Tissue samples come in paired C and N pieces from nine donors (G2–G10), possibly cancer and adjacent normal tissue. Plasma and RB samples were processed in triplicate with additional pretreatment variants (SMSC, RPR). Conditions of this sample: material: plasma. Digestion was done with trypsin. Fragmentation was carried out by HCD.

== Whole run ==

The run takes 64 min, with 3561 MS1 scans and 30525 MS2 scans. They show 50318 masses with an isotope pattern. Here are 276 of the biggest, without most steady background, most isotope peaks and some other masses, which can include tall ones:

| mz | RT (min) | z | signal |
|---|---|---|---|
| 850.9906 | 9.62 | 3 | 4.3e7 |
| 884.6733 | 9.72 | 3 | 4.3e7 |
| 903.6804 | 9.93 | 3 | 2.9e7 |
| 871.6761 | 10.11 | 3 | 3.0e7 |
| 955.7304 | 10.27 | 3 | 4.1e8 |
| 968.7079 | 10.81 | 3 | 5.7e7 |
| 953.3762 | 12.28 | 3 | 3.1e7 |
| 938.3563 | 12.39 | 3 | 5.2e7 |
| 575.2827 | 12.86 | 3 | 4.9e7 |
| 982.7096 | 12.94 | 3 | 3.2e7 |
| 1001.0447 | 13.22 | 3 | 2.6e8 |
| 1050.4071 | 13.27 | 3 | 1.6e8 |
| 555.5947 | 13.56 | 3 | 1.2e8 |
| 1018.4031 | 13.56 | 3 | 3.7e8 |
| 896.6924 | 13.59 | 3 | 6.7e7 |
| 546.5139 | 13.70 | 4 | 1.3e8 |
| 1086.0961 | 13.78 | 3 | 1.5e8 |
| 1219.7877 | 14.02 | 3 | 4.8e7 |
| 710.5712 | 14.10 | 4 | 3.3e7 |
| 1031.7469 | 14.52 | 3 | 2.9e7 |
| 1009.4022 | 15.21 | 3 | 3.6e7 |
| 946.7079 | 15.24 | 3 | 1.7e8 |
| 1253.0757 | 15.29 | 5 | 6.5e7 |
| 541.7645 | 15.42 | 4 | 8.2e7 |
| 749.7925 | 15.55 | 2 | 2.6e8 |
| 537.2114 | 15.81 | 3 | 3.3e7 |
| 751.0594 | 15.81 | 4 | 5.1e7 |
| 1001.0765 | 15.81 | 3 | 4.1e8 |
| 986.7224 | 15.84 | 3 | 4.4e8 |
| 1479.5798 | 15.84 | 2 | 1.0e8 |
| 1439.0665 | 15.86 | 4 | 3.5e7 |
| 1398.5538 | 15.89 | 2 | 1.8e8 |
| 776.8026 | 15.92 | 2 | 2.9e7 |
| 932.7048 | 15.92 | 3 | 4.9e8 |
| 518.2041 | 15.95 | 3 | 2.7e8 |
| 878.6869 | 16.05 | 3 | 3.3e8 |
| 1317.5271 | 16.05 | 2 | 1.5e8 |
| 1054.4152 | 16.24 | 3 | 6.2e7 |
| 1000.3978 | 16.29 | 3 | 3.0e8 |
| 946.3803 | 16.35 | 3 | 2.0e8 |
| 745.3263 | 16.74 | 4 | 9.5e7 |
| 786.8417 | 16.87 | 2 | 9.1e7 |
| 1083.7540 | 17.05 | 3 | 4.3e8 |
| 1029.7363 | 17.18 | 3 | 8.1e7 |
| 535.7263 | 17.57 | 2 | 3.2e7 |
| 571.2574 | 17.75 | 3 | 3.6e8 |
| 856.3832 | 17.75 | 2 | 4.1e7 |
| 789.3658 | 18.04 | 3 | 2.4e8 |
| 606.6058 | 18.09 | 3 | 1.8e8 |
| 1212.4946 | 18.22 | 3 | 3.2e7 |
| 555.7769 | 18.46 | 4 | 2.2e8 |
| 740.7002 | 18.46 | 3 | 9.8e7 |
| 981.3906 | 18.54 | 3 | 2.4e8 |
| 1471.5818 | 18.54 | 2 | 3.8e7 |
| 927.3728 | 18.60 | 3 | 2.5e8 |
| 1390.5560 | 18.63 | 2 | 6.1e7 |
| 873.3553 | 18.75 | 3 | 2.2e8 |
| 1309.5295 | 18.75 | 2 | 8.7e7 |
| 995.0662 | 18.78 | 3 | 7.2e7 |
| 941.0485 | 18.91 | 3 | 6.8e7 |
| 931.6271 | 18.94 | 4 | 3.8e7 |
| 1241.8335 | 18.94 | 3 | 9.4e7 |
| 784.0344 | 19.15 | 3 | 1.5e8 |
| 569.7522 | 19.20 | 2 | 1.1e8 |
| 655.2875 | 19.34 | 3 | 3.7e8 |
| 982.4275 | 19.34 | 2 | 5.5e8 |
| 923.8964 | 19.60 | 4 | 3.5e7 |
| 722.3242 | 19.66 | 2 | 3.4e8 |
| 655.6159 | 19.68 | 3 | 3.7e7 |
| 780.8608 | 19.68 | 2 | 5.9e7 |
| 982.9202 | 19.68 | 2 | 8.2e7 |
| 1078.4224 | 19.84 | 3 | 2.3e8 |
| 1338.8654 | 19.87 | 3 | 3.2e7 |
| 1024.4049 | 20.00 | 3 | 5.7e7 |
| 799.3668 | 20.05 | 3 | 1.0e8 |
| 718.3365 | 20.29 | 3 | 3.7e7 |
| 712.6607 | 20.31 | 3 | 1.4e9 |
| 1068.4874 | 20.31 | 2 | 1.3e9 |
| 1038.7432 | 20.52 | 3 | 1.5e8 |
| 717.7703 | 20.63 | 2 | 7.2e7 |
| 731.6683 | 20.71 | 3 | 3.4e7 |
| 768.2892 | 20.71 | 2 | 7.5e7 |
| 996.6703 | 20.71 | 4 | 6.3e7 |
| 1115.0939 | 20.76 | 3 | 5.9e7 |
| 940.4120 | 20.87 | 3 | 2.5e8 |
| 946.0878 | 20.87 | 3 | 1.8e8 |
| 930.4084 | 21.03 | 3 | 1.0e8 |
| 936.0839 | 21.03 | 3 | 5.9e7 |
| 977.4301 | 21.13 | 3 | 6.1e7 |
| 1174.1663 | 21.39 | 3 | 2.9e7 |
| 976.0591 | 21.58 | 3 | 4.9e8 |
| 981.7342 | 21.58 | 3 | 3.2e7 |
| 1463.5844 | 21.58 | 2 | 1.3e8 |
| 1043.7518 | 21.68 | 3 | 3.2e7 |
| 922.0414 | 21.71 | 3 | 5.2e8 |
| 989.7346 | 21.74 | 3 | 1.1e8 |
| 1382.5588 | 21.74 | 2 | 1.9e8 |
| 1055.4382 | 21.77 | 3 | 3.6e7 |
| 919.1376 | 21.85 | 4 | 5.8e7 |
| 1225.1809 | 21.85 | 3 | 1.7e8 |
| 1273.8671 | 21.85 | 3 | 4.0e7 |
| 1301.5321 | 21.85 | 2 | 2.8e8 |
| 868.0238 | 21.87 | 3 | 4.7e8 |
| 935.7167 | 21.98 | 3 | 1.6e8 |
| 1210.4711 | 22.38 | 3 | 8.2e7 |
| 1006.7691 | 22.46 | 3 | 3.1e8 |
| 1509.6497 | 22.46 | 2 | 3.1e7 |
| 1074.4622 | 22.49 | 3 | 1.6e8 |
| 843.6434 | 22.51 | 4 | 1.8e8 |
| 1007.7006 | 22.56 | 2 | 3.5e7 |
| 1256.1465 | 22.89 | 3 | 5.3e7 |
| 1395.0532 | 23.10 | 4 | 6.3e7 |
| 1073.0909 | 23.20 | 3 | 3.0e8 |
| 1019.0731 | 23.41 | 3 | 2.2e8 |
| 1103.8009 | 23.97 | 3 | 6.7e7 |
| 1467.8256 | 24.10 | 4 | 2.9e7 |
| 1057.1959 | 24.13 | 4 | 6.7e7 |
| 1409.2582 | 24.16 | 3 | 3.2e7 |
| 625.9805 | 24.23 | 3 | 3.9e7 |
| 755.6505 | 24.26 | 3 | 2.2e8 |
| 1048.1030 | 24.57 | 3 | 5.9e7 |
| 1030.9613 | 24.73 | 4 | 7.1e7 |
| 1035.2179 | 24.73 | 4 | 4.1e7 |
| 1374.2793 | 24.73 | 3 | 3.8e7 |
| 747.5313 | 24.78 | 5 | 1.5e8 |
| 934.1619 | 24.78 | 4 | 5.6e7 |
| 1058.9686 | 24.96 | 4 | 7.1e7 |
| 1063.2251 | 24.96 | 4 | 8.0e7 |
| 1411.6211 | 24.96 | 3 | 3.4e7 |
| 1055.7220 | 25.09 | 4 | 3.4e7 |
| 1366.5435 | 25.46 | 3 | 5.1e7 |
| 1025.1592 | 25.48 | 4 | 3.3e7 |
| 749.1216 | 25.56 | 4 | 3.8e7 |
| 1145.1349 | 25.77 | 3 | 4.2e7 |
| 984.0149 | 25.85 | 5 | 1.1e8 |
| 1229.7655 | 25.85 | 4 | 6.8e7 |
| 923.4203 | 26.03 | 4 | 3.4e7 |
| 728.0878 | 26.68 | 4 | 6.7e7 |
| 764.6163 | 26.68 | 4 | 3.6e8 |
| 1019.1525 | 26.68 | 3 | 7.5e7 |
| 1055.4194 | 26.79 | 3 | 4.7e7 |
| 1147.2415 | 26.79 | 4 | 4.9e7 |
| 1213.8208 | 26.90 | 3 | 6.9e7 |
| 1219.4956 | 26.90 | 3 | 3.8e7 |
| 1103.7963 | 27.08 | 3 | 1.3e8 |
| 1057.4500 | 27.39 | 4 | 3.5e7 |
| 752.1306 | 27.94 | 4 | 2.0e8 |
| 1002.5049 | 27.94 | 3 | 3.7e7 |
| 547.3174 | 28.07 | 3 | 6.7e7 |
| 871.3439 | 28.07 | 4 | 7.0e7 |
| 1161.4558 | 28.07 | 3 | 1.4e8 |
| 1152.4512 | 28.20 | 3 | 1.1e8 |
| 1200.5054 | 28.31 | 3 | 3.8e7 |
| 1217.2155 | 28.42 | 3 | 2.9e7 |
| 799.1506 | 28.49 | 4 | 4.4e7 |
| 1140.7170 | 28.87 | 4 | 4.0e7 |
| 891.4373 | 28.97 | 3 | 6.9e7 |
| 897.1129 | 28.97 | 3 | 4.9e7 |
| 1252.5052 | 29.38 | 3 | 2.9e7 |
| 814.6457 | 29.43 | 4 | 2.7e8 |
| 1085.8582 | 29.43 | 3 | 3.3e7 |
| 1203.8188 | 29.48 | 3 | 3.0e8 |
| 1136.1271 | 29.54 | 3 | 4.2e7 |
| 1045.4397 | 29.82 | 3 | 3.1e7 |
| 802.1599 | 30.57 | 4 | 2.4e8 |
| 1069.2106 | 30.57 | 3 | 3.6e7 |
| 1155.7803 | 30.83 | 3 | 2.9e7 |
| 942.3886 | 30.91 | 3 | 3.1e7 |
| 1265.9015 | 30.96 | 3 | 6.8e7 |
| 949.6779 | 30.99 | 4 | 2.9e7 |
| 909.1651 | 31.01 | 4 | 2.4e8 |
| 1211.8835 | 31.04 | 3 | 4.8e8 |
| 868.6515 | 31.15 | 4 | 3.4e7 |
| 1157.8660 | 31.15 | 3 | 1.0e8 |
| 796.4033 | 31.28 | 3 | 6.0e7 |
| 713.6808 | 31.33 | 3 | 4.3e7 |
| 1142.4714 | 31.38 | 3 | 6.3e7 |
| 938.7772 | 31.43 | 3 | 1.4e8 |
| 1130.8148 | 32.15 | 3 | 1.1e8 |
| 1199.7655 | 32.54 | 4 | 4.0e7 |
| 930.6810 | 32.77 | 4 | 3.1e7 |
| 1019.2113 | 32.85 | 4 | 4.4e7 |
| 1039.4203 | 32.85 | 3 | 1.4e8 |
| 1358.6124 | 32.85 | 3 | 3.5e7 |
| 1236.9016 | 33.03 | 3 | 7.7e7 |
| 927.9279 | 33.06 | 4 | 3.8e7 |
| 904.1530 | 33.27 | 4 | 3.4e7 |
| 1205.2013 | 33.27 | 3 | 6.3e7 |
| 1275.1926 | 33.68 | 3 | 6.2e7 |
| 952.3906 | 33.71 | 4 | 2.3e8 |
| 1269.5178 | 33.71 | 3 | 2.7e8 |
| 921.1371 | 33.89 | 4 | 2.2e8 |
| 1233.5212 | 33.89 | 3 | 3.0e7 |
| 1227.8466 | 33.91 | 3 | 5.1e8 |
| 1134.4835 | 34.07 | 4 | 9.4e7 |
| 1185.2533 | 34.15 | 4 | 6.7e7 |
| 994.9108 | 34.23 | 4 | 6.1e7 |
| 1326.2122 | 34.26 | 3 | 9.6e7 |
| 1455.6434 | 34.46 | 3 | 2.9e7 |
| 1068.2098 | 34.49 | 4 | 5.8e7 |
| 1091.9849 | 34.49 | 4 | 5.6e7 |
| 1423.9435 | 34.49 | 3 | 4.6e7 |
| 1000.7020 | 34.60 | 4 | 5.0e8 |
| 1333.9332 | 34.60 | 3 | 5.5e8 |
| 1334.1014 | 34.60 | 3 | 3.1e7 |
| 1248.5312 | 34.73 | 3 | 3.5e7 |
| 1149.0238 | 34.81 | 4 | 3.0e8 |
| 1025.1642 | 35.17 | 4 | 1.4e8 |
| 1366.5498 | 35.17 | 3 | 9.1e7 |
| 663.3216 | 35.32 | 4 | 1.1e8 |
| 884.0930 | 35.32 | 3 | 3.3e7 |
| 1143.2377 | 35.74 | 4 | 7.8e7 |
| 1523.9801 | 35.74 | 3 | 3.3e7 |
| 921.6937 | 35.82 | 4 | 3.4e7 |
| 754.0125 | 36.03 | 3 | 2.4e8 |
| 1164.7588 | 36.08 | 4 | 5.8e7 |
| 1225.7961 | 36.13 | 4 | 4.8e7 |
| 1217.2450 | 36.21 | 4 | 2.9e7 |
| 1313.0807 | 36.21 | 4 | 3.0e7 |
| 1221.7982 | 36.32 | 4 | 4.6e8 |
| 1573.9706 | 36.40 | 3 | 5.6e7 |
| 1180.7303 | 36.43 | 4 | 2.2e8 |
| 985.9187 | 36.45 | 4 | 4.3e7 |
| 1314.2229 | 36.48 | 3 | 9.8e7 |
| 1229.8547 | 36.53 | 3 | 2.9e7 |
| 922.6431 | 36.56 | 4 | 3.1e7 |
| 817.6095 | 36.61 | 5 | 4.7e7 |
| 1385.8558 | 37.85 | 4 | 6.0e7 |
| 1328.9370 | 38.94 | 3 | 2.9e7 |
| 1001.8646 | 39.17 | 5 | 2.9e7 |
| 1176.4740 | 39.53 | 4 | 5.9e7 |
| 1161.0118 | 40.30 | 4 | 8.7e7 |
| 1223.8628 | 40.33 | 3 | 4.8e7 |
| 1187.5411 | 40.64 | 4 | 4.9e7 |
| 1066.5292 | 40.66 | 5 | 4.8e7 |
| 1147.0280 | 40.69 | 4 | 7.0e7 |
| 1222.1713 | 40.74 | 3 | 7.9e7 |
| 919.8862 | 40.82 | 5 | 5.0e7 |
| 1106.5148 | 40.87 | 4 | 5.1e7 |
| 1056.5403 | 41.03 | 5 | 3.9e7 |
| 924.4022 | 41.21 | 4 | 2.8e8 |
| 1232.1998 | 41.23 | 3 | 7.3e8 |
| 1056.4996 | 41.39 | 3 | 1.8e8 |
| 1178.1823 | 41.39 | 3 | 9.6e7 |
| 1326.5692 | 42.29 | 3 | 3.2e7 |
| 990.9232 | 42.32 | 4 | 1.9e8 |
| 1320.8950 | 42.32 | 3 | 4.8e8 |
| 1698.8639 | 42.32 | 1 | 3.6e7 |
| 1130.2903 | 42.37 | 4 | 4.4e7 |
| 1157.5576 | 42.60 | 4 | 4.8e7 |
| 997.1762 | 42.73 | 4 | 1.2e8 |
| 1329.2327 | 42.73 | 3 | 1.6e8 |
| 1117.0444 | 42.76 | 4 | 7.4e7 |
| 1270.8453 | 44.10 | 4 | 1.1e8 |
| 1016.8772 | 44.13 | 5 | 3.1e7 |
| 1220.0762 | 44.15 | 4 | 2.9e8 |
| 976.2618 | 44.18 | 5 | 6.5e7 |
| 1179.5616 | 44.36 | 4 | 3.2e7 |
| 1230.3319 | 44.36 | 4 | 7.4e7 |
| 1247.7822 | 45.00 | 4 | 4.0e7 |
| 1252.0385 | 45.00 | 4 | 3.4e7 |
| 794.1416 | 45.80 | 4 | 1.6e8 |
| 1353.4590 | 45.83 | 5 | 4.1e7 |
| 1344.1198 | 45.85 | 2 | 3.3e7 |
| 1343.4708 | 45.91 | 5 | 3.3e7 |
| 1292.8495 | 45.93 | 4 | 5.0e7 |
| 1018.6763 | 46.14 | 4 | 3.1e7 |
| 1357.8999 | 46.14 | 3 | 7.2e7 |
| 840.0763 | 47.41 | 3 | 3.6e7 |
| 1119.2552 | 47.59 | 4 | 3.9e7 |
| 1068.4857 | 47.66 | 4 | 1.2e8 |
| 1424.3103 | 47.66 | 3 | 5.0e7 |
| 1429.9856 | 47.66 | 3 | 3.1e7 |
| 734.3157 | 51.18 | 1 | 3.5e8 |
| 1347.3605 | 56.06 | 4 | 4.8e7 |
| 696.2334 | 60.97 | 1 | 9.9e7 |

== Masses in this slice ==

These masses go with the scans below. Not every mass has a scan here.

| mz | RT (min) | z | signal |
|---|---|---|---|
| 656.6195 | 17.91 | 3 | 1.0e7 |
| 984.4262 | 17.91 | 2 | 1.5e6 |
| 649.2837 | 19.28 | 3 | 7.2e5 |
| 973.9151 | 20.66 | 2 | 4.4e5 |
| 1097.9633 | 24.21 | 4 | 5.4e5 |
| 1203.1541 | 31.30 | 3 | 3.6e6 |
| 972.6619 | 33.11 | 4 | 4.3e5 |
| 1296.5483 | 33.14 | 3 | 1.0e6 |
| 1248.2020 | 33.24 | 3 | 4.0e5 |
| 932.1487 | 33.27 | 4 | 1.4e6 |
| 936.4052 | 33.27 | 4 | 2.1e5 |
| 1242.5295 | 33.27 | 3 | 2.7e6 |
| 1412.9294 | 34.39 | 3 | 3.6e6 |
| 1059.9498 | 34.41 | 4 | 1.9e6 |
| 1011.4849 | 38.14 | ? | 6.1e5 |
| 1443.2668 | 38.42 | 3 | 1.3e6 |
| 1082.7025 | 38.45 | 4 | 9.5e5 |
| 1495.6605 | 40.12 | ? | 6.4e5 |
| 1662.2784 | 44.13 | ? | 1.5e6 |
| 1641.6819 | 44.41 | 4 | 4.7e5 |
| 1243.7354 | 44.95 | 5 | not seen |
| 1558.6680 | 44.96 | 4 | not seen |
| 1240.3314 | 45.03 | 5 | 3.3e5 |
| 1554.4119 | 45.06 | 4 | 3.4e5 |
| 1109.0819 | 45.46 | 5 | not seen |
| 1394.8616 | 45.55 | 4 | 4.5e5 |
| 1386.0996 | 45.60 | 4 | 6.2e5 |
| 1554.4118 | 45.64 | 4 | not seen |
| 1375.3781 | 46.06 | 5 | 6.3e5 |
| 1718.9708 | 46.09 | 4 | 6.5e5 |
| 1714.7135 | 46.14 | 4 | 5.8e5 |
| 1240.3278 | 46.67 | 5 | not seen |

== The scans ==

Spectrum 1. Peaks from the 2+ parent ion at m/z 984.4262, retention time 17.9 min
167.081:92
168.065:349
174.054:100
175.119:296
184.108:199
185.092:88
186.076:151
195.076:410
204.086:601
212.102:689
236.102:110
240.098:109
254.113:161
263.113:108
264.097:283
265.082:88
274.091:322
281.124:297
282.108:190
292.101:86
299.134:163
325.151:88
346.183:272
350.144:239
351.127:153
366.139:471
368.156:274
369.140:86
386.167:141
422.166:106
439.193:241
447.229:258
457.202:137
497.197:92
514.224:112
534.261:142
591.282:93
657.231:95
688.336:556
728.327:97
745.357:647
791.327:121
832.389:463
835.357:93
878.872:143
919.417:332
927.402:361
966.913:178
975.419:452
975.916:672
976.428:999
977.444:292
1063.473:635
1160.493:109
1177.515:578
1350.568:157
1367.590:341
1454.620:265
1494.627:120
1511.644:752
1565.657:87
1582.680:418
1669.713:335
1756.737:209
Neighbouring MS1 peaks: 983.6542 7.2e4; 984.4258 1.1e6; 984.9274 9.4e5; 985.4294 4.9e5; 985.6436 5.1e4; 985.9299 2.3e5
Candidate sequences:
#1 NPSSAGSW[Trp->Kynurenin]NSGSSGPGSTGNR (90%)
Annotated peaks: 175.119 y1 +R, 346.183 y3 +GN, 447.229 y4 +T, 534.261 y5 +S, 591.282 y6 +G, 688.336 y7 +P, 745.357 y8 +G, 832.389 y9 +S, 919.417 y10 +S, 1063.473 y12 +SG, 1177.515 y13 +N, 1367.590 y14 +W[Trp->Kynurenin], 1454.620 y15 +S, 1511.644 y16 +G, 1582.680 y17 +A, 1669.713 y18 +S, 835.357 y18++, 1756.737 y19 +S, 878.872 y19++, 927.402 y20++ +P, 212.102 b2 +NP, 299.134 b3 +S, 386.167 b4 +S, 457.202 b5 +A, 514.224 b6 +G, 791.327 b8 +SW[Trp->Kynurenin], 728.327 y8-NH3, 1160.493 y13-NH3, 1350.568 y14-NH3, 1494.627 y16-NH3, 1565.657 y17-NH3, 195.076 b2-NH3, 281.124 b3-H2O, 282.108 b3-NH3, 368.156 b4-H2O, 369.140 b4-NH3, 439.193 b5-H2O, 497.197 b6-NH3, 184.108 a2, 975.419 p-H2O++, 975.916 p-NH3++, 167.081 int(PS-H2O), 185.092 int(PS)

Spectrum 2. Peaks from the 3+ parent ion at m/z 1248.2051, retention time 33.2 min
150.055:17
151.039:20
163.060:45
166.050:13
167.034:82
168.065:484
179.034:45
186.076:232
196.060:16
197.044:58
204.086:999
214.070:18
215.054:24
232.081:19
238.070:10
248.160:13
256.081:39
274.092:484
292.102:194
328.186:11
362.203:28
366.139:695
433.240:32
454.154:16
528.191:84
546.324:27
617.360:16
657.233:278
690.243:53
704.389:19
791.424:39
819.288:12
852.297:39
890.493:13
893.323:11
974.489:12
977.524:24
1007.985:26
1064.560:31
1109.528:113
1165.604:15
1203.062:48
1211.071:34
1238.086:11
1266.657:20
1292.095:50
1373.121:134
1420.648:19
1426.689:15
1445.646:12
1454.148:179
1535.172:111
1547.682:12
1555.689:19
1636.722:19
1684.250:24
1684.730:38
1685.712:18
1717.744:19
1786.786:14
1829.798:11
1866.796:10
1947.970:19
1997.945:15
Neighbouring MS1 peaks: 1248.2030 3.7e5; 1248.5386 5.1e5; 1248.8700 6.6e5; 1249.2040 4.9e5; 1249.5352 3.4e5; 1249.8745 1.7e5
Candidate sequences:
#1 VIDFNC[Carbamidomethyl]TTSSVSSALANTK plus an N-glycan near 1728 Da; its composition is open (90%)
Annotated peaks: 248.160 y2 +TK, 362.203 y3 +N, 433.240 y4 +A, 546.324 y5 +L, 617.360 y6 +A, 704.389 y7 +S, 791.424 y8 +S, 890.493 y9 +V, 977.524 y10 +S, 1064.560 y11 +S, 1165.604 y12 +T, 1266.657 y13 +T, 1426.689 y14 +C[Carbamidomethyl], 328.186 b3 +VID, 168.065 HexNAc-2H2O oxonium, 186.076 HexNAc-H2O oxonium, 204.086 HexNAc oxonium, 366.139 HexHexNAc oxonium, 528.191 Hex2HexNAc oxonium, 1007.985 Y0++, 1109.528 Y1++, 1211.071 Y2++, 1292.095 Y3++, 1373.121 Y4++, 1454.148 Y5++

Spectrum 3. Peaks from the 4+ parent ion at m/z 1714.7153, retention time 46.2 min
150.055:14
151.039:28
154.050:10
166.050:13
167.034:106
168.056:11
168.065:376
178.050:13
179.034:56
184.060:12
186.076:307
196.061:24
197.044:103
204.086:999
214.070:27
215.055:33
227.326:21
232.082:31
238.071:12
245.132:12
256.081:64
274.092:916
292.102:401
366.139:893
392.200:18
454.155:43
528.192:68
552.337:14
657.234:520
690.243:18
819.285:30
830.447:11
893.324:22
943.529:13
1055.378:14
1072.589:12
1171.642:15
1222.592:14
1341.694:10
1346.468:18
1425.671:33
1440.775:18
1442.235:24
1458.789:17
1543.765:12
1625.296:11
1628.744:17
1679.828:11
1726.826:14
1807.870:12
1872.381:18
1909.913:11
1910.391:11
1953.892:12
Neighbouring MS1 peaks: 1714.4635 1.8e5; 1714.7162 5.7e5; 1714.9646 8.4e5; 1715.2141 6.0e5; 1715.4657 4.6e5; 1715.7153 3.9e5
Candidate sequences:
#1 MLFVEPILEVSSLPTTNSTTNSATK carrying about 4174 Da of N-glycan of unsettled composition, taking the precursor as the M+1 isotope peak (90%)
Annotated peaks: 1222.592 y12, 245.132 b2 +ML, 392.200 b3 +F, 830.447 b7, 943.529 b8 +L, 1171.642 b10 +EV, 1458.789 b13 +SSL, 1440.775 b13-H2O, 168.065 HexNAc-2H2O oxonium, 186.076 HexNAc-H2O oxonium, 204.086 HexNAc oxonium, 274.092 NeuAc-H2O oxonium, 292.102 NeuAc oxonium, 366.139 HexHexNAc oxonium, 528.192 Hex2HexNAc oxonium, 657.234 HexHexNAcNeuAc oxonium, 1442.235 Y1++, 1543.765 Y2++, 552.337 int(PILEV)

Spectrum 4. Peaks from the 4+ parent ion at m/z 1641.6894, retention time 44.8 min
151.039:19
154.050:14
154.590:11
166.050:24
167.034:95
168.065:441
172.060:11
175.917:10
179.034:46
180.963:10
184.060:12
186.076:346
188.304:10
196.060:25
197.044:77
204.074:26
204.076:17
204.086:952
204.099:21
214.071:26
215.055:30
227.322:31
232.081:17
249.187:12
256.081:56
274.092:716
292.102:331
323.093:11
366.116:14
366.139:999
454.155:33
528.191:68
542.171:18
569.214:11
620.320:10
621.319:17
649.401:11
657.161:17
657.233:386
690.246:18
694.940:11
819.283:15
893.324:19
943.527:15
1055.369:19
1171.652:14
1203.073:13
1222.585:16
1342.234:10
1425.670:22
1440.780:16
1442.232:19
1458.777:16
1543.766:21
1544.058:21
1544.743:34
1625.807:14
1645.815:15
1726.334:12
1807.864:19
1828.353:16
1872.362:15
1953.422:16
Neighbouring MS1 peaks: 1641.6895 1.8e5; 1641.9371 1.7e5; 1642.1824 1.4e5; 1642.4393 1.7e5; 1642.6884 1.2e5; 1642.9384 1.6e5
Candidate sequences:
#1 MLFVEPILEVSSLPTTNSTTNSATK with an N-glycan of about 3883 Da, composition not settled (90%)
Annotated peaks: 621.319 y6, 1222.585 y12, 620.320 b5, 943.527 b8 +PIL, 1171.652 b10 +EV, 1458.777 b13 +SSL, 1440.780 b13-H2O, 168.065 HexNAc-2H2O oxonium, 186.076 HexNAc-H2O oxonium, 204.086 HexNAc oxonium, 274.092 NeuAc-H2O oxonium, 292.102 NeuAc oxonium, 366.139 HexHexNAc oxonium, 528.191 Hex2HexNAc oxonium, 657.233 HexHexNAcNeuAc oxonium, 1442.232 Y1++, 1543.766 Y2++

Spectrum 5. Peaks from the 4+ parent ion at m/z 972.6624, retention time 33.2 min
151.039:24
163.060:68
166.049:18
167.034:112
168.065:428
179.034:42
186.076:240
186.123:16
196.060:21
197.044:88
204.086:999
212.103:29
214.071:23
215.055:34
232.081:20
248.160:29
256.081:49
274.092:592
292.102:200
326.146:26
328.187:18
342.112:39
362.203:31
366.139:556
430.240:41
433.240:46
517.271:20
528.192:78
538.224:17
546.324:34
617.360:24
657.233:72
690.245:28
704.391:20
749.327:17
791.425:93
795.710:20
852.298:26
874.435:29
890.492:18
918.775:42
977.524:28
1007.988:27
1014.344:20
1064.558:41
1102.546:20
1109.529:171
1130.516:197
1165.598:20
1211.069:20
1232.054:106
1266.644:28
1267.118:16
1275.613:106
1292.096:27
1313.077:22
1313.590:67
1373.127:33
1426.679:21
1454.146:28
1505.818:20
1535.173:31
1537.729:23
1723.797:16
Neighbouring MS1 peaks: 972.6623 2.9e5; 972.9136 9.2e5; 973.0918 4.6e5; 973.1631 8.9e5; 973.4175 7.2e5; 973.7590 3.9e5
Candidate sequences:
#1 VIDFN[Glycan:HexNAc3Hex6NeuAc1]C[Carbamidomethyl]TTSSVSSALANTK (90%)
Annotated peaks: 248.160 y2 +TK, 362.203 y3 +N, 433.240 y4 +A, 546.324 y5 +L, 617.360 y6 +A, 704.391 y7 +S, 791.425 y8 +S, 890.492 y9 +V, 977.524 y10 +S, 1064.558 y11 +S, 1165.598 y12 +T, 1266.644 y13 +T, 1426.679 y14 +C[Carbamidomethyl], 328.187 b3 +VID, 749.327 b6 +FNC[Carbamidomethyl], 168.065 HexNAc-2H2O oxonium, 186.076 HexNAc-H2O oxonium, 204.086 HexNAc oxonium, 274.092 NeuAc-H2O oxonium, 292.102 NeuAc oxonium, 366.139 HexHexNAc oxonium, 528.192 Hex2HexNAc oxonium, 657.233 HexHexNAcNeuAc oxonium, 1007.988 Y0++, 1109.529 Y1++, 1211.069 Y2++, 1292.096 Y3++, 1373.127 Y4++, 1454.146 Y5++

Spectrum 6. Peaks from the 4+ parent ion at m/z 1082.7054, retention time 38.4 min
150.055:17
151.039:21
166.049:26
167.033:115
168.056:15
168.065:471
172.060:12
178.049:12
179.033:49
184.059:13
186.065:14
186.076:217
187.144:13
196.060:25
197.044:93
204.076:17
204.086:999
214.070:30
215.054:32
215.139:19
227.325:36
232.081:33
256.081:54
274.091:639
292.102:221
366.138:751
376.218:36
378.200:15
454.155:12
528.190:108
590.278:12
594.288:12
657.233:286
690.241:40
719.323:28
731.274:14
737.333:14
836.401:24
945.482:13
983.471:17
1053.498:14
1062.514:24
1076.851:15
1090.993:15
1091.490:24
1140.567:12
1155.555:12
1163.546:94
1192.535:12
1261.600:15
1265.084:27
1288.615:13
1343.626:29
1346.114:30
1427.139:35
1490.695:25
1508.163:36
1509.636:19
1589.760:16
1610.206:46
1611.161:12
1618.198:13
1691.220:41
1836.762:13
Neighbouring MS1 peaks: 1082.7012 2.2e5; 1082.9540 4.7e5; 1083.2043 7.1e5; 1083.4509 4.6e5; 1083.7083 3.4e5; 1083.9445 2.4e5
Candidate sequences:
#1 TLYETEVFSTDFSN[Glycan:HexNAc4Hex5NeuAc2]ISAAK (90%)
Annotated peaks: 376.218 y4, 215.139 b2 +TL, 378.200 b3 +Y, 737.333 b6 +ETE, 836.401 b7 +V, 983.471 b8 +F, 590.278 b5-H2O, 719.323 b6-H2O, 187.144 a2, 168.065 HexNAc-2H2O oxonium, 186.076 HexNAc-H2O oxonium, 204.086 HexNAc oxonium, 274.091 NeuAc-H2O oxonium, 292.102 NeuAc oxonium, 366.138 HexHexNAc oxonium, 528.190 Hex2HexNAc oxonium, 657.233 HexHexNAcNeuAc oxonium, 1163.546 Y1++, 1265.084 Y2++, 1346.114 Y3++, 1427.139 Y4++, 1508.163 Y5++

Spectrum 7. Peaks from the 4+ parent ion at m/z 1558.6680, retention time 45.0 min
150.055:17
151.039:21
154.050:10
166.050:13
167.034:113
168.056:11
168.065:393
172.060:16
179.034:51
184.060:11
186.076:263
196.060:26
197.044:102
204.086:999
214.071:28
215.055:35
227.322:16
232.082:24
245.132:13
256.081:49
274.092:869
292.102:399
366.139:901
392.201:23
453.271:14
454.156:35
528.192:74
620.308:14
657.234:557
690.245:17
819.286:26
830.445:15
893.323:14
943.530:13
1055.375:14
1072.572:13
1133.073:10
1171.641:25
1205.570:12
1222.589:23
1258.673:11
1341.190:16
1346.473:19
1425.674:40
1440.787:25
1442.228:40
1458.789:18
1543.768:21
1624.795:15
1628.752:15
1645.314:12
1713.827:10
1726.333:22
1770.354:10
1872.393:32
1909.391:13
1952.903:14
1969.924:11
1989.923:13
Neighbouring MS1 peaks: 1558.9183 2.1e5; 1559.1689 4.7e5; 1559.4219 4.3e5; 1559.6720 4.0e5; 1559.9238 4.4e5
Candidate sequences:
#1 MLFVEPILEVSSLPTTN[Glycan:HexNAc6Hex9NeuAc3]STTNSATK picked at isotope +1 (90%)
Annotated peaks: 1222.589 y12, 245.132 b2 +ML, 392.201 b3 +F, 620.308 b5 +VE, 830.445 b7 +PI, 943.530 b8 +L, 1072.572 b9 +E, 1171.641 b10 +V, 1258.673 b11 +S, 1458.789 b13 +SL, 1205.570 y12-NH3, 1440.787 b13-H2O, 168.065 HexNAc-2H2O oxonium, 186.076 HexNAc-H2O oxonium, 204.086 HexNAc oxonium, 274.092 NeuAc-H2O oxonium, 292.102 NeuAc oxonium, 366.139 HexHexNAc oxonium, 528.192 Hex2HexNAc oxonium, 657.234 HexHexNAcNeuAc oxonium, 1442.228 Y1++, 1543.768 Y2++, 1624.795 Y3++, 453.271 int(EPIL)

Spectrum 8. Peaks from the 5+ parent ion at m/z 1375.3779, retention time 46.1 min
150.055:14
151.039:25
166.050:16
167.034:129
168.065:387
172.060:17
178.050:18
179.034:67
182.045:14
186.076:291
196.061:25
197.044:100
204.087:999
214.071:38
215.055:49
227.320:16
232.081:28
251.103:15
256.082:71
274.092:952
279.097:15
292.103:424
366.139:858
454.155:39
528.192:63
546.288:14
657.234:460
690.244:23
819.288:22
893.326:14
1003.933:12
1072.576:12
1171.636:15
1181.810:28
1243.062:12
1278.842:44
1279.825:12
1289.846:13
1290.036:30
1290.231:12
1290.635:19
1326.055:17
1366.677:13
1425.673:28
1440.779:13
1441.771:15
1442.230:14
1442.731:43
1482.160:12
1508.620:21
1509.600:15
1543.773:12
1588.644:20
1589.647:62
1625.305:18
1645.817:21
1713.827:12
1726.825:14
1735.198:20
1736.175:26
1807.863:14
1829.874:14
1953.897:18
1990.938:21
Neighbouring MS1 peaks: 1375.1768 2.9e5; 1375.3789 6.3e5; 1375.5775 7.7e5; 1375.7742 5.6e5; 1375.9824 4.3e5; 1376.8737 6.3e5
Candidate sequences: unknown

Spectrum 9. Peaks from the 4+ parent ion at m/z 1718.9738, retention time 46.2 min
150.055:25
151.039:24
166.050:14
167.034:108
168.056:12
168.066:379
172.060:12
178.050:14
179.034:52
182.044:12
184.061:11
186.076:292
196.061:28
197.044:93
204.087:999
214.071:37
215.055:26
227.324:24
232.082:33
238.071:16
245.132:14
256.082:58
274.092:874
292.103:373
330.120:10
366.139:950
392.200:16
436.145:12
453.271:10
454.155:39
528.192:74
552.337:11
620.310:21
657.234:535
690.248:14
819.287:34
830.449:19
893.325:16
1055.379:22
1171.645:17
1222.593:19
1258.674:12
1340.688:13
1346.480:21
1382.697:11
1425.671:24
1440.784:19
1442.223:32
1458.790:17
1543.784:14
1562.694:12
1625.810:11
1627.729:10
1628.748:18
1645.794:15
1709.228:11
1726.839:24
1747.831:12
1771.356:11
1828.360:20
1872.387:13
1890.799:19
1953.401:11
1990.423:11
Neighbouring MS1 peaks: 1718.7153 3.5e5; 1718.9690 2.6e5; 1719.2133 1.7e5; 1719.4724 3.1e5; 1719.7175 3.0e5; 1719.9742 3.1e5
Candidate sequences:
#1 MLFVEPILEVSSLPTTNSTTNSATK, glycosylated (about 4191 Da of glycan, composition uncertain), taking the precursor as the M+1 isotope peak (90%)
Annotated peaks: 1222.593 y12, 245.132 b2 +ML, 392.200 b3 +F, 620.310 b5 +VE, 830.449 b7 +PI, 1171.645 b10 +LEV, 1258.674 b11 +S, 1458.790 b13 +SL, 1440.784 b13-H2O, 168.066 HexNAc-2H2O oxonium, 186.076 HexNAc-H2O oxonium, 204.087 HexNAc oxonium, 274.092 NeuAc-H2O oxonium, 292.103 NeuAc oxonium, 366.139 HexHexNAc oxonium, 528.192 Hex2HexNAc oxonium, 657.234 HexHexNAcNeuAc oxonium, 1340.688 Y0++, 1442.223 Y1++, 453.271 int(EPIL), 552.337 int(PILEV)

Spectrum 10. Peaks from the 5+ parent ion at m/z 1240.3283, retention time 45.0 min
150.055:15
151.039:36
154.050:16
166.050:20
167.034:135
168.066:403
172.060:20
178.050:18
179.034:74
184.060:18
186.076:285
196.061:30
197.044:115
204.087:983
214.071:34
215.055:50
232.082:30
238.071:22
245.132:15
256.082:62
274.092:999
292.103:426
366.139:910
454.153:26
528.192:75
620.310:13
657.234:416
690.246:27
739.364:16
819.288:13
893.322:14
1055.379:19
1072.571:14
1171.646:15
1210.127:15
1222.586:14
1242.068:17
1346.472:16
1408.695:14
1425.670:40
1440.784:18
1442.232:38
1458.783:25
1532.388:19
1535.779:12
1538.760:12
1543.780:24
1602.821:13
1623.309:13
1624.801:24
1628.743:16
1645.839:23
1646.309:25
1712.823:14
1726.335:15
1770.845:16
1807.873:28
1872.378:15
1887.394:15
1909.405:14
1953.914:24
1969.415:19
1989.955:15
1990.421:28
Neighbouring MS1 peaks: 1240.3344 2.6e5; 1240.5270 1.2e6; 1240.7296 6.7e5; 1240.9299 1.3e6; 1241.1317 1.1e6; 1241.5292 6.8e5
Candidate sequences:
#1 MLFVEPILEVSSLPTTN[Glycan:HexNAc6Hex7NeuAc4]STTNSATK (90%)
Annotated peaks: 1222.586 y12, 245.132 b2 +ML, 620.310 b5 +FVE, 1072.571 b9, 1171.646 b10 +V, 1458.783 b13 +SSL, 1210.127 y23-NH3++, 1440.784 b13-H2O, 168.066 HexNAc-2H2O oxonium, 186.076 HexNAc-H2O oxonium, 204.087 HexNAc oxonium, 274.092 NeuAc-H2O oxonium, 292.103 NeuAc oxonium, 366.139 HexHexNAc oxonium, 528.192 Hex2HexNAc oxonium, 657.234 HexHexNAcNeuAc oxonium, 1442.232 Y1++, 1543.780 Y2++, 1624.801 Y3++

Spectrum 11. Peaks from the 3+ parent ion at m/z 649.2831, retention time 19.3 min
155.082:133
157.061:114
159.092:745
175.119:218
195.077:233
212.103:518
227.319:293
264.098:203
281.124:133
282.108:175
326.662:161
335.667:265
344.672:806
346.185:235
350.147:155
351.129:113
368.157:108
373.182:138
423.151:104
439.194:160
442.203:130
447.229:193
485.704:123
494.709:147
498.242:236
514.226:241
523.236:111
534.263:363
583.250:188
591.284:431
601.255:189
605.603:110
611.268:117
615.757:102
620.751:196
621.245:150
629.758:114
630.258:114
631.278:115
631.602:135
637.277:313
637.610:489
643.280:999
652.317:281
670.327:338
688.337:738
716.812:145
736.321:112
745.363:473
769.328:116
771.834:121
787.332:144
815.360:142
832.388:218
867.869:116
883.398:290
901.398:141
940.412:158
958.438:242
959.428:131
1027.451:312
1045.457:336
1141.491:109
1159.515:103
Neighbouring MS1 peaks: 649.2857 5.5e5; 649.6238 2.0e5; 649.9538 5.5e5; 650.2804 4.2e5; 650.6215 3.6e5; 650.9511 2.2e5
Compared with scan 1, the neutral mass is about 22.01 Da lighter. Recurring here: that scan's y1, y3, y4, y5, y6, y7, y8 and y9. Moved by the same mass, divided by the ion's charge: scan 1's y19++ to 867.869.
Candidate sequences:
#1 NPSSAGSWNSGS[Dehydrated]SGPGSTGNR (85%)
Annotated peaks: 175.119 y1 +R, 346.185 y3 +GN, 447.229 y4 +T, 534.263 y5 +S, 591.284 y6 +G, 688.337 y7 +P, 344.672 y7++, 745.363 y8 +G, 373.182 y8++, 832.388 y9 +S, 901.398 y10 +S[Dehydrated], 958.438 y11 +G, 1045.457 y12 +S, 523.236 y12++, 1159.515 y13 +N, 716.812 y15++ +SW, 867.869 y19++, 611.268 y20+++ +P, 212.103 b2 +NP, 514.226 b6, 601.255 b7 +S, 787.332 b8 +W, 670.327 y7-H2O, 335.667 y7-H2O++, 815.360 y9-NH3, 883.398 y10-H2O, 442.203 y10-H2O++, 940.412 y11-H2O, 1027.451 y12-H2O, 1141.491 y13-H2O, 736.321 y16-H2O++, 771.834 y17-H2O++, 195.077 b2-NH3, 281.124 b3-H2O, 282.108 b3-NH3, 368.157 b4-H2O, 439.194 b5-H2O, 583.250 b7-H2O, 769.328 b8-H2O, 643.280 p-H2O+++, 155.082 int(GP), 157.061 int(S[Dehydrated]S), 159.092 immonium W

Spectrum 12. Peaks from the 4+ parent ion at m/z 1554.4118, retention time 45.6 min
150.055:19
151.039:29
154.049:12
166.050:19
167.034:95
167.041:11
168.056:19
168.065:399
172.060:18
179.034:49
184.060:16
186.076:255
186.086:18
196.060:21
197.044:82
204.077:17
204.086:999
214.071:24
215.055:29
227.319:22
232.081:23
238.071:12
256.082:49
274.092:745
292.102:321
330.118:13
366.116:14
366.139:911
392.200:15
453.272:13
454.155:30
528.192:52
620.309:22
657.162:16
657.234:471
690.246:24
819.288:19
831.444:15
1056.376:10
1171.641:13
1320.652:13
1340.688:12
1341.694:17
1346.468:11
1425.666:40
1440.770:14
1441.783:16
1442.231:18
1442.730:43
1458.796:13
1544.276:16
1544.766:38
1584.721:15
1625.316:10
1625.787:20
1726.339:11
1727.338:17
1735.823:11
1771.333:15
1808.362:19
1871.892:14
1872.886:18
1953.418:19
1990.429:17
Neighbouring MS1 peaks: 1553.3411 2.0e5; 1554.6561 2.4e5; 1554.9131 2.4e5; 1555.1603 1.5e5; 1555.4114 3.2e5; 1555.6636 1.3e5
Candidate sequences: no peptide assigned

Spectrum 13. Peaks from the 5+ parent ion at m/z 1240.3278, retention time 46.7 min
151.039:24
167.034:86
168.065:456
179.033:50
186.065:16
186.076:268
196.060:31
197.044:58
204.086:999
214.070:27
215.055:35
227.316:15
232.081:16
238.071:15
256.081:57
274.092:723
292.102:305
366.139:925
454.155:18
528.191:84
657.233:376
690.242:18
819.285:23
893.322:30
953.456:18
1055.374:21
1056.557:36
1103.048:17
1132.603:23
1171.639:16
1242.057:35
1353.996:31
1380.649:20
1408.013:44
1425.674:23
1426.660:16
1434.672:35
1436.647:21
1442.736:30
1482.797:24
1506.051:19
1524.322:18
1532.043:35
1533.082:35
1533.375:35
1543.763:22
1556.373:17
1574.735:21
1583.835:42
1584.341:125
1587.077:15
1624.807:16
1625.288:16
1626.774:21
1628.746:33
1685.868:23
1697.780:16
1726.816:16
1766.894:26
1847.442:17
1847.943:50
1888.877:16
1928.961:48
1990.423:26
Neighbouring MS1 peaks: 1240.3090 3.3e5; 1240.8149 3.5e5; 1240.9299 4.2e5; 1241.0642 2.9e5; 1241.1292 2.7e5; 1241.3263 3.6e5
Candidate sequences: unknown

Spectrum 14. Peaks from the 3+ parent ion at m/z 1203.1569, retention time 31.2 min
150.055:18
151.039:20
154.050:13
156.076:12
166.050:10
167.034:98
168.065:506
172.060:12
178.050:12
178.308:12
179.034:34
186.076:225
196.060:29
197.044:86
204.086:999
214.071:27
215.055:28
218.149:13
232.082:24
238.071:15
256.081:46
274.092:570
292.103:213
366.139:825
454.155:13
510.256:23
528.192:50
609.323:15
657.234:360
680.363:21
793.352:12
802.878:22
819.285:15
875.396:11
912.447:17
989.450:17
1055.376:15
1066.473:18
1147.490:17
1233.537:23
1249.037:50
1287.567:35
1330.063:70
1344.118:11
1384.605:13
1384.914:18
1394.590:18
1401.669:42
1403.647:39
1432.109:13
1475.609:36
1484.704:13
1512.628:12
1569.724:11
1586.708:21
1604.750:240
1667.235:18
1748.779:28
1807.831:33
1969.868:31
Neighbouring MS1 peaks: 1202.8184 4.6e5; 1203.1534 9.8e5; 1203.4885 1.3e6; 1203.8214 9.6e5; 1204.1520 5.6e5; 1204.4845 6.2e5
Candidate sequences:
#1 FLN[Glycan:HexNAc4Hex5NeuAc2]DTMAVYEAK picked at isotope +1 (90%)
Annotated peaks: 218.149 y2 +AK, 510.256 y4 +YE, 609.323 y5 +V, 680.363 y6 +A, 912.447 y8 +TM, 793.352 b7, 875.396 b8-NH3, 168.065 HexNAc-2H2O oxonium, 186.076 HexNAc-H2O oxonium, 204.086 HexNAc oxonium, 274.092 NeuAc-H2O oxonium, 292.103 NeuAc oxonium, 366.139 HexHexNAc oxonium, 528.192 Hex2HexNAc oxonium, 657.234 HexHexNAcNeuAc oxonium, 802.878 Y1++, 1066.473 Y4++, 1147.490 Y5++, 1401.669 Y0, 1604.750 Y1, 1807.831 Y2, 1969.868 Y3

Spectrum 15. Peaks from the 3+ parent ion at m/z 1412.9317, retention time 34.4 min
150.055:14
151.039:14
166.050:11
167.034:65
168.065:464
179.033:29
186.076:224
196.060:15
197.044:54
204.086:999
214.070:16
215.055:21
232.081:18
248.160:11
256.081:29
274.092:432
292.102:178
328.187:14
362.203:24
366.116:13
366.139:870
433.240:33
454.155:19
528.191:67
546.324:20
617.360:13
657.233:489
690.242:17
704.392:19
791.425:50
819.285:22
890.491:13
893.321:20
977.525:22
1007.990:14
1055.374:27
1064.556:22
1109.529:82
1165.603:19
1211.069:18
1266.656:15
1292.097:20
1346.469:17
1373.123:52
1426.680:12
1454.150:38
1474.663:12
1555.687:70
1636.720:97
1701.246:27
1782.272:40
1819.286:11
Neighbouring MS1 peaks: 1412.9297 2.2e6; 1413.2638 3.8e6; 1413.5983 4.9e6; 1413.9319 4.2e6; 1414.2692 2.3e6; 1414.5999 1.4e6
Candidate sequences:
#1 VIDFNC[Carbamidomethyl]TTSSVSSALANTK carrying about 2222 Da of N-glycan of unsettled composition (90%)
Annotated peaks: 248.160 y2 +TK, 362.203 y3 +N, 433.240 y4 +A, 546.324 y5 +L, 617.360 y6 +A, 704.392 y7 +S, 791.425 y8 +S, 890.491 y9 +V, 977.525 y10 +S, 1064.556 y11 +S, 1165.603 y12 +T, 1266.656 y13 +T, 1426.680 y14 +C[Carbamidomethyl], 328.187 b3 +VID, 168.065 HexNAc-2H2O oxonium, 186.076 HexNAc-H2O oxonium, 204.086 HexNAc oxonium, 274.092 NeuAc-H2O oxonium, 292.102 NeuAc oxonium, 366.139 HexHexNAc oxonium, 528.191 Hex2HexNAc oxonium, 657.233 HexHexNAcNeuAc oxonium, 1007.990 Y0++, 1109.529 Y1++, 1211.069 Y2++, 1292.097 Y3++, 1373.123 Y4++, 1454.150 Y5++

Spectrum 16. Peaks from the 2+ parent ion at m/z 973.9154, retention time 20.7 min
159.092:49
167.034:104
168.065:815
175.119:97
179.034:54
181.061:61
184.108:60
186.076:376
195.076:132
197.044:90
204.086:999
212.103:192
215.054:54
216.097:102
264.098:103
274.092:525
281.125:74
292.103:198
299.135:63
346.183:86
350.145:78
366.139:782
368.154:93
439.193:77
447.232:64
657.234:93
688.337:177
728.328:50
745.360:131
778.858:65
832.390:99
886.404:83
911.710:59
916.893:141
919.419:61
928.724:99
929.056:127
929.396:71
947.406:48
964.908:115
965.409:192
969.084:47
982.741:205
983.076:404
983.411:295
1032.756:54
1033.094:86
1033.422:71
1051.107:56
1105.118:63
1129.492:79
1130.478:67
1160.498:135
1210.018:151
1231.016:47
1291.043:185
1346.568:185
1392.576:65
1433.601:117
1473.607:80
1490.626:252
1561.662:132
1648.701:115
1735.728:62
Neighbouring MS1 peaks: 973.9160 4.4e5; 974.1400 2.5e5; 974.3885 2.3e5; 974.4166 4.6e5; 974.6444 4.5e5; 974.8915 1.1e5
Against scan 11, the neutral mass is about 0.99 Da heavier. The peaks in common include scan 11's b2, y1, y3, y4, y7, y8 and y9. Moved by the same mass: scan 11's y13 to 1160.498.
Candidate sequences:
#1 NPSSAGSWN[Ammonia-loss]SGSSGPGSTGNR (70%)
Annotated peaks: 175.119 y1 +R, 346.183 y3 +GN, 447.232 y4 +T, 688.337 y7 +PGS, 745.360 y8 +G, 832.390 y9 +S, 919.419 y10 +S, 1160.498 y13 +N[Ammonia-loss]SG, 1346.568 y14 +W, 1433.601 y15 +S, 1490.626 y16 +G, 1561.662 y17 +A, 1648.701 y18 +S, 1735.728 y19 +S, 916.893 y20++ +P, 212.103 b2 +NP, 299.135 b3 +S, 728.328 y8-NH3, 1473.607 y16-NH3, 195.076 b2-NH3, 281.125 b3-H2O, 368.154 b4-H2O, 439.193 b5-H2O, 184.108 a2, 964.908 p-H2O++, 965.409 p-NH3++, 216.097 int(SAG), 159.092 immonium W

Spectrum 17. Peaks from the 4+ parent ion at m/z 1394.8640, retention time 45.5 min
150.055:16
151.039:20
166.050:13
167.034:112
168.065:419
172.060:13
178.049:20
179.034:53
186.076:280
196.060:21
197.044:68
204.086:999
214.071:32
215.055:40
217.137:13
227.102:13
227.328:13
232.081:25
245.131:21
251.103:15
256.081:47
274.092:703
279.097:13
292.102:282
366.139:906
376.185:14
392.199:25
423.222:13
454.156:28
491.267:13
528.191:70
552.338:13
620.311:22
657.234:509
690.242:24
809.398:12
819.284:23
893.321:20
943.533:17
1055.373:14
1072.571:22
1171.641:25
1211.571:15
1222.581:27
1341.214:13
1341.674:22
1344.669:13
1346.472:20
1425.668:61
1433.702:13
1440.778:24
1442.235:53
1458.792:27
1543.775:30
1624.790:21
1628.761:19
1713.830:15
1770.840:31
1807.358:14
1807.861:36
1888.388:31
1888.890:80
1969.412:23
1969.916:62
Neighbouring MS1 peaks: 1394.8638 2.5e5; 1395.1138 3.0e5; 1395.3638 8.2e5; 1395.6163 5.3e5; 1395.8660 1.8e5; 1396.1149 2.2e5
Candidate sequences:
#1 MLFVEPILEVSSLPTTNSTTNSATK, glycosylated (about 2895 Da of glycan, composition uncertain), taking the precursor as the M+1 isotope peak (90%)
Annotated peaks: 809.398 y8, 1222.581 y12, 245.131 b2 +ML, 392.199 b3 +F, 491.267 b4 +V, 620.311 b5 +E, 943.533 b8 +PIL, 1072.571 b9 +E, 1171.641 b10 +V, 1458.792 b13 +SSL, 1440.778 b13-H2O, 217.137 a2, 168.065 HexNAc-2H2O oxonium, 186.076 HexNAc-H2O oxonium, 204.086 HexNAc oxonium, 274.092 NeuAc-H2O oxonium, 292.102 NeuAc oxonium, 366.139 HexHexNAc oxonium, 528.191 Hex2HexNAc oxonium, 657.234 HexHexNAcNeuAc oxonium, 1442.235 Y1++, 1543.775 Y2++, 1624.790 Y3++, 227.102 int(EP), 376.185 int(FVE), 552.338 int(PILEV)

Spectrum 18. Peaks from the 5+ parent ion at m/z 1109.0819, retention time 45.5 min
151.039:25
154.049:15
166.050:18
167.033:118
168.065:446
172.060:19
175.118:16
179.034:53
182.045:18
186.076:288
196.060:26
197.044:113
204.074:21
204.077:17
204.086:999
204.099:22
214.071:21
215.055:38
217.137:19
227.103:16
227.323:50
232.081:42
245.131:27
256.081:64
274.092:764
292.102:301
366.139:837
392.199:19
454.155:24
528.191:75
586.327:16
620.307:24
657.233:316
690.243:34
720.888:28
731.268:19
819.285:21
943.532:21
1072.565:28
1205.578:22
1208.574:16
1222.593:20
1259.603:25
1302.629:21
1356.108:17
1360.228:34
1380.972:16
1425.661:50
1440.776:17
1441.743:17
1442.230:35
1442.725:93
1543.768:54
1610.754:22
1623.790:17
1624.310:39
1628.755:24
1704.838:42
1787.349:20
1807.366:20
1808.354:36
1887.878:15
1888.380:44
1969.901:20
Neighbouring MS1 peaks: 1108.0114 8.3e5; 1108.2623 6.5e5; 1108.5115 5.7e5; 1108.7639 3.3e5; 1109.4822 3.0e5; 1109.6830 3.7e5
Candidate sequences:
#1 MLFVEPILEVSSLPTTN[Glycan:HexNAc5Hex6NeuAc3]STTNSATK (90%)
Annotated peaks: 1222.593 y12, 245.131 b2 +ML, 392.199 b3 +F, 620.307 b5 +VE, 943.532 b8 +PIL, 1072.565 b9 +E, 1205.578 y12-NH3, 1440.776 b13-H2O, 217.137 a2, 168.065 HexNAc-2H2O oxonium, 186.076 HexNAc-H2O oxonium, 204.086 HexNAc oxonium, 274.092 NeuAc-H2O oxonium, 292.102 NeuAc oxonium, 366.139 HexHexNAc oxonium, 528.191 Hex2HexNAc oxonium, 657.233 HexHexNAcNeuAc oxonium, 1442.230 Y1++, 1543.768 Y2++, 227.103 int(EP), 1442.725 Y1++ isotope

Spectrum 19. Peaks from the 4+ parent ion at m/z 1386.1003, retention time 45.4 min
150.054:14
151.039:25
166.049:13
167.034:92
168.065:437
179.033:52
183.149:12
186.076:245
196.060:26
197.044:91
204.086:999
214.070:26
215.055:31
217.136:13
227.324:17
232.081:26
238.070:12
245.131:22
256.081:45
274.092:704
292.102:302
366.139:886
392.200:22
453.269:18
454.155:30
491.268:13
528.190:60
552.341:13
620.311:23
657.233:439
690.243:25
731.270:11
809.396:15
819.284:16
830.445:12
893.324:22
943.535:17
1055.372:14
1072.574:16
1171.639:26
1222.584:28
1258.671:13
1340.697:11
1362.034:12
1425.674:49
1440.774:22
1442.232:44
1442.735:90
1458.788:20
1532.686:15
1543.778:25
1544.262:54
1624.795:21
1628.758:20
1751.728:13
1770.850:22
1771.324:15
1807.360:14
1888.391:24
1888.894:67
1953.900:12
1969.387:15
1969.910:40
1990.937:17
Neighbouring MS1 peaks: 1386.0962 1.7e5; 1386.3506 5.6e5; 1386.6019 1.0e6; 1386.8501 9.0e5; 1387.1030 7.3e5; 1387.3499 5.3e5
Candidate sequences:
#1 MLFVEPILEVSSLPTTN[Glycan:HexNAc5Hex6NeuAc3]STTNSATK (90%)
Annotated peaks: 809.396 y8, 1222.584 y12, 245.131 b2 +ML, 392.200 b3 +F, 491.268 b4 +V, 620.311 b5 +E, 830.445 b7 +PI, 943.535 b8 +L, 1072.574 b9 +E, 1171.639 b10 +V, 1258.671 b11 +S, 1458.788 b13 +SL, 1440.774 b13-H2O, 217.136 a2, 168.065 HexNAc-2H2O oxonium, 186.076 HexNAc-H2O oxonium, 204.086 HexNAc oxonium, 274.092 NeuAc-H2O oxonium, 292.102 NeuAc oxonium, 366.139 HexHexNAc oxonium, 528.190 Hex2HexNAc oxonium, 657.233 HexHexNAcNeuAc oxonium, 1340.697 Y0++, 1442.232 Y1++, 1543.778 Y2++, 1624.795 Y3++, 453.269 int(EPIL), 552.341 int(PILEV), 1442.735 Y1++ isotope

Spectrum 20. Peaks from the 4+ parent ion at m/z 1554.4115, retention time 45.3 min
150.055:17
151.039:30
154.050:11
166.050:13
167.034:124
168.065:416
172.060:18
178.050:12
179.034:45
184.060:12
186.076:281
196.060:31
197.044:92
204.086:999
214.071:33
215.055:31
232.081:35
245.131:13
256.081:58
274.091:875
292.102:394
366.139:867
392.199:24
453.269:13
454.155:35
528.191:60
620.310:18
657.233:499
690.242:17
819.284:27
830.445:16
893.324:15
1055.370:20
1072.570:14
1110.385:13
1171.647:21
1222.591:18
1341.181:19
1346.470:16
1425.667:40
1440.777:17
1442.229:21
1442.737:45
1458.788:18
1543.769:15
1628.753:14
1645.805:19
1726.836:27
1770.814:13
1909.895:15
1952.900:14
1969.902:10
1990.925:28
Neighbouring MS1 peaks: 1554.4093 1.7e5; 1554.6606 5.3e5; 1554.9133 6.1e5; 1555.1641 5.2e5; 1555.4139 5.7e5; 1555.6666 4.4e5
Candidate sequences:
#1 MLFVEPILEVSSLPTTNSTTNSATK with an N-glycan of about 3534 Da, composition not settled (90%)
Annotated peaks: 1222.591 y12, 245.131 b2 +ML, 392.199 b3 +F, 620.310 b5 +VE, 830.445 b7 +PI, 1072.570 b9 +LE, 1171.647 b10 +V, 1458.788 b13 +SSL, 1440.777 b13-H2O, 168.065 HexNAc-2H2O oxonium, 186.076 HexNAc-H2O oxonium, 204.086 HexNAc oxonium, 274.091 NeuAc-H2O oxonium, 292.102 NeuAc oxonium, 366.139 HexHexNAc oxonium, 528.191 Hex2HexNAc oxonium, 657.233 HexHexNAcNeuAc oxonium, 1442.229 Y1++, 1543.769 Y2++, 453.269 int(EPIL), 1442.737 Y1++ isotope

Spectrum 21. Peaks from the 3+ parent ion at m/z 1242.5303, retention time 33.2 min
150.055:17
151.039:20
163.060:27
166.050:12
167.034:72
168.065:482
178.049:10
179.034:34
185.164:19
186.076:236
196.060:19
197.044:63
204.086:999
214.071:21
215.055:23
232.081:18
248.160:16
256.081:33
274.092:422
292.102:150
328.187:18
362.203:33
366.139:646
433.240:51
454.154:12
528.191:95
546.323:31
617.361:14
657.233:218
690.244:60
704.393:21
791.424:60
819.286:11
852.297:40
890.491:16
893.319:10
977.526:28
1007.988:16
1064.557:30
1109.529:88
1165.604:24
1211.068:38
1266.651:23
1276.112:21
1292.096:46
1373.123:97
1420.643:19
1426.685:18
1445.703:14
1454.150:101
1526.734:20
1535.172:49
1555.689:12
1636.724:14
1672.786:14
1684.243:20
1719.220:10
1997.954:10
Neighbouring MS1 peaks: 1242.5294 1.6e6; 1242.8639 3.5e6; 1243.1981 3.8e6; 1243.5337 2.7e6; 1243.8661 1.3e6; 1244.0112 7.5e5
Candidate sequences:
#1 VIDFN[Glycan:HexNAc3Hex5NeuAc1]C[Carbamidomethyl]TTSSVSSALANTK (90%)
Annotated peaks: 248.160 y2 +TK, 362.203 y3 +N, 433.240 y4 +A, 546.323 y5 +L, 617.361 y6 +A, 704.393 y7 +S, 791.424 y8 +S, 890.491 y9 +V, 977.526 y10 +S, 1064.557 y11 +S, 1165.604 y12 +T, 1266.651 y13 +T, 1426.685 y14 +C[Carbamidomethyl], 328.187 b3 +VID, 185.164 a2, 168.065 HexNAc-2H2O oxonium, 186.076 HexNAc-H2O oxonium, 204.086 HexNAc oxonium, 274.092 NeuAc-H2O oxonium, 292.102 NeuAc oxonium, 366.139 HexHexNAc oxonium, 528.191 Hex2HexNAc oxonium, 657.233 HexHexNAcNeuAc oxonium, 1007.988 Y0++, 1109.529 Y1++, 1211.068 Y2++, 1292.096 Y3++, 1373.123 Y4++, 1454.150 Y5++

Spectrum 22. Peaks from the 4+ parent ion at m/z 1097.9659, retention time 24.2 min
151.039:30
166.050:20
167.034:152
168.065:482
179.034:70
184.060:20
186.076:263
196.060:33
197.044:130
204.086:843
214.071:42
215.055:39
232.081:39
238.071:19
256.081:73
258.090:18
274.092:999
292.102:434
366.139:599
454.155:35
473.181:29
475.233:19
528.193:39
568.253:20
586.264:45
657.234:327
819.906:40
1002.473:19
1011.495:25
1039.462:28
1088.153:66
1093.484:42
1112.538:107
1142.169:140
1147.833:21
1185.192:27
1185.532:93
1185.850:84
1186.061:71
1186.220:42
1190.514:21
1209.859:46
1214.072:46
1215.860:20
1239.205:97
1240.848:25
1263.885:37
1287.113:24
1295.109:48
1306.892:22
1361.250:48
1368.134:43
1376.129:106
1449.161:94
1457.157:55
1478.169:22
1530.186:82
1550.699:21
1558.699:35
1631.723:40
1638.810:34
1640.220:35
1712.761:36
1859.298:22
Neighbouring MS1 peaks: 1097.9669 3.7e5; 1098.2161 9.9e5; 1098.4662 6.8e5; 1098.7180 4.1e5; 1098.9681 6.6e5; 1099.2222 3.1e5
Candidate sequences: no peptide assigned

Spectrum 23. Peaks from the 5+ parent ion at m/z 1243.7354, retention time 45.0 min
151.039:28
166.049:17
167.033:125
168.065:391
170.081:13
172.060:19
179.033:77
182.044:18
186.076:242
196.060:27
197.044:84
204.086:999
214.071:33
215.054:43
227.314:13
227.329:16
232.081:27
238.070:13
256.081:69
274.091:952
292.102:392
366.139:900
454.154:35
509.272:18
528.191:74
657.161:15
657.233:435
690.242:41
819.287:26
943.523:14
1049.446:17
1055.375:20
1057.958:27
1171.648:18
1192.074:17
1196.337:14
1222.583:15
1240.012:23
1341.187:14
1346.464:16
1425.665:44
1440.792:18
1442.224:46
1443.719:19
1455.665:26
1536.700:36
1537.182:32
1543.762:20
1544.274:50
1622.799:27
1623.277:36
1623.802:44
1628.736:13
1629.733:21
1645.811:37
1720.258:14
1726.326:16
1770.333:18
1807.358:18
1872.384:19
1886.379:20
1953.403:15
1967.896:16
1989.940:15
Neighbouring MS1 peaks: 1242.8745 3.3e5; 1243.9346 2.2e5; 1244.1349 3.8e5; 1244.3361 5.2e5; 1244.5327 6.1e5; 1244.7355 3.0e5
Candidate sequences: not identified

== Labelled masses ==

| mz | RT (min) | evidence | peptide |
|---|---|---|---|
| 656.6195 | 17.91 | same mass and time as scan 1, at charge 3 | NPSSAGSW[Trp->Kynurenin]NSGSSGPGSTGNR |
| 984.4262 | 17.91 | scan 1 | NPSSAGSW[Trp->Kynurenin]NSGSSGPGSTGNR |
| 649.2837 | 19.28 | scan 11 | NPSSAGSWNSGS[Dehydrated]SGPGSTGNR |
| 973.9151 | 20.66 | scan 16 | NPSSAGSWN[Ammonia-loss]SGSSGPGSTGNR (uncertain) |
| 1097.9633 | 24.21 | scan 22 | unassigned |
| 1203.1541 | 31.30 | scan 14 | FLN[Glycan:HexNAc4Hex5NeuAc2]DTMAVYEAK picked at isotope +1 |
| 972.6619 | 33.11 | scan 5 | VIDFN[Glycan:HexNAc3Hex6NeuAc1]C[Carbamidomethyl]TTSSVSSALANTK |
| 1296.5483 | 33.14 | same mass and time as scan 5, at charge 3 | VIDFN[Glycan:HexNAc3Hex6NeuAc1]C[Carbamidomethyl]TTSSVSSALANTK |
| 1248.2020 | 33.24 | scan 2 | VIDFNC[Carbamidomethyl]TTSSVSSALANTK, glycosylated (about 1728 Da of glycan, composition uncertain) |
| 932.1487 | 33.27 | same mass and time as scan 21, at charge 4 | VIDFN[Glycan:HexNAc3Hex5NeuAc1]C[Carbamidomethyl]TTSSVSSALANTK |
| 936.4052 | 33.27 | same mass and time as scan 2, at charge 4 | VIDFNC[Carbamidomethyl]TTSSVSSALANTK with an N-glycan of about 1728 Da, composition not settled |
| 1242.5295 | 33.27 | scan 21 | VIDFN[Glycan:HexNAc3Hex5NeuAc1]C[Carbamidomethyl]TTSSVSSALANTK |
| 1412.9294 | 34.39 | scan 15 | VIDFNC[Carbamidomethyl]TTSSVSSALANTK carrying about 2222 Da of N-glycan of unsettled composition |
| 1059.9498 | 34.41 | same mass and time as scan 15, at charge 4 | VIDFNC[Carbamidomethyl]TTSSVSSALANTK plus an N-glycan near 2222 Da; its composition is open |
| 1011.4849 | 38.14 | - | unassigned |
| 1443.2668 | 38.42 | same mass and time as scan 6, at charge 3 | TLYETEVFSTDFSN[Glycan:HexNAc4Hex5NeuAc2]ISAAK |
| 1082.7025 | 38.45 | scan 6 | TLYETEVFSTDFSN[Glycan:HexNAc4Hex5NeuAc2]ISAAK |
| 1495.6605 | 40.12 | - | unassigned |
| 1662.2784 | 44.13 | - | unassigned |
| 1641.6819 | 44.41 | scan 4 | MLFVEPILEVSSLPTTNSTTNSATK with an N-glycan of about 3883 Da, composition not settled |
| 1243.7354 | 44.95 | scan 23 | unassigned |
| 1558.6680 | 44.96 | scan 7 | MLFVEPILEVSSLPTTN[Glycan:HexNAc6Hex9NeuAc3]STTNSATK picked at isotope +1 |
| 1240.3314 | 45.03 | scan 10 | MLFVEPILEVSSLPTTN[Glycan:HexNAc6Hex7NeuAc4]STTNSATK |
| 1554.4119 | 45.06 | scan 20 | MLFVEPILEVSSLPTTNSTTNSATK with an N-glycan of about 3534 Da, composition not settled |
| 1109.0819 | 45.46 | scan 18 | MLFVEPILEVSSLPTTN[Glycan:HexNAc5Hex6NeuAc3]STTNSATK |
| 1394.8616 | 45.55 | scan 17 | MLFVEPILEVSSLPTTNSTTNSATK plus an N-glycan near 2895 Da; its composition is open, taking the precursor as the M+1 isotope peak |
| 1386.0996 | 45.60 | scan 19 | MLFVEPILEVSSLPTTN[Glycan:HexNAc5Hex6NeuAc3]STTNSATK |
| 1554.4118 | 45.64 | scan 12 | unassigned |
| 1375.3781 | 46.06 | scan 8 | unassigned |
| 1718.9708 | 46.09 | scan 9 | MLFVEPILEVSSLPTTNSTTNSATK with an N-glycan of about 4191 Da, composition not settled, taking the precursor as the M+1 isotope peak |
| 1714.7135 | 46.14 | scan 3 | MLFVEPILEVSSLPTTNSTTNSATK, glycosylated (about 4174 Da of glycan, composition uncertain), taking the precursor as the M+1 isotope peak |
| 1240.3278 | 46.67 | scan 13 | unassigned |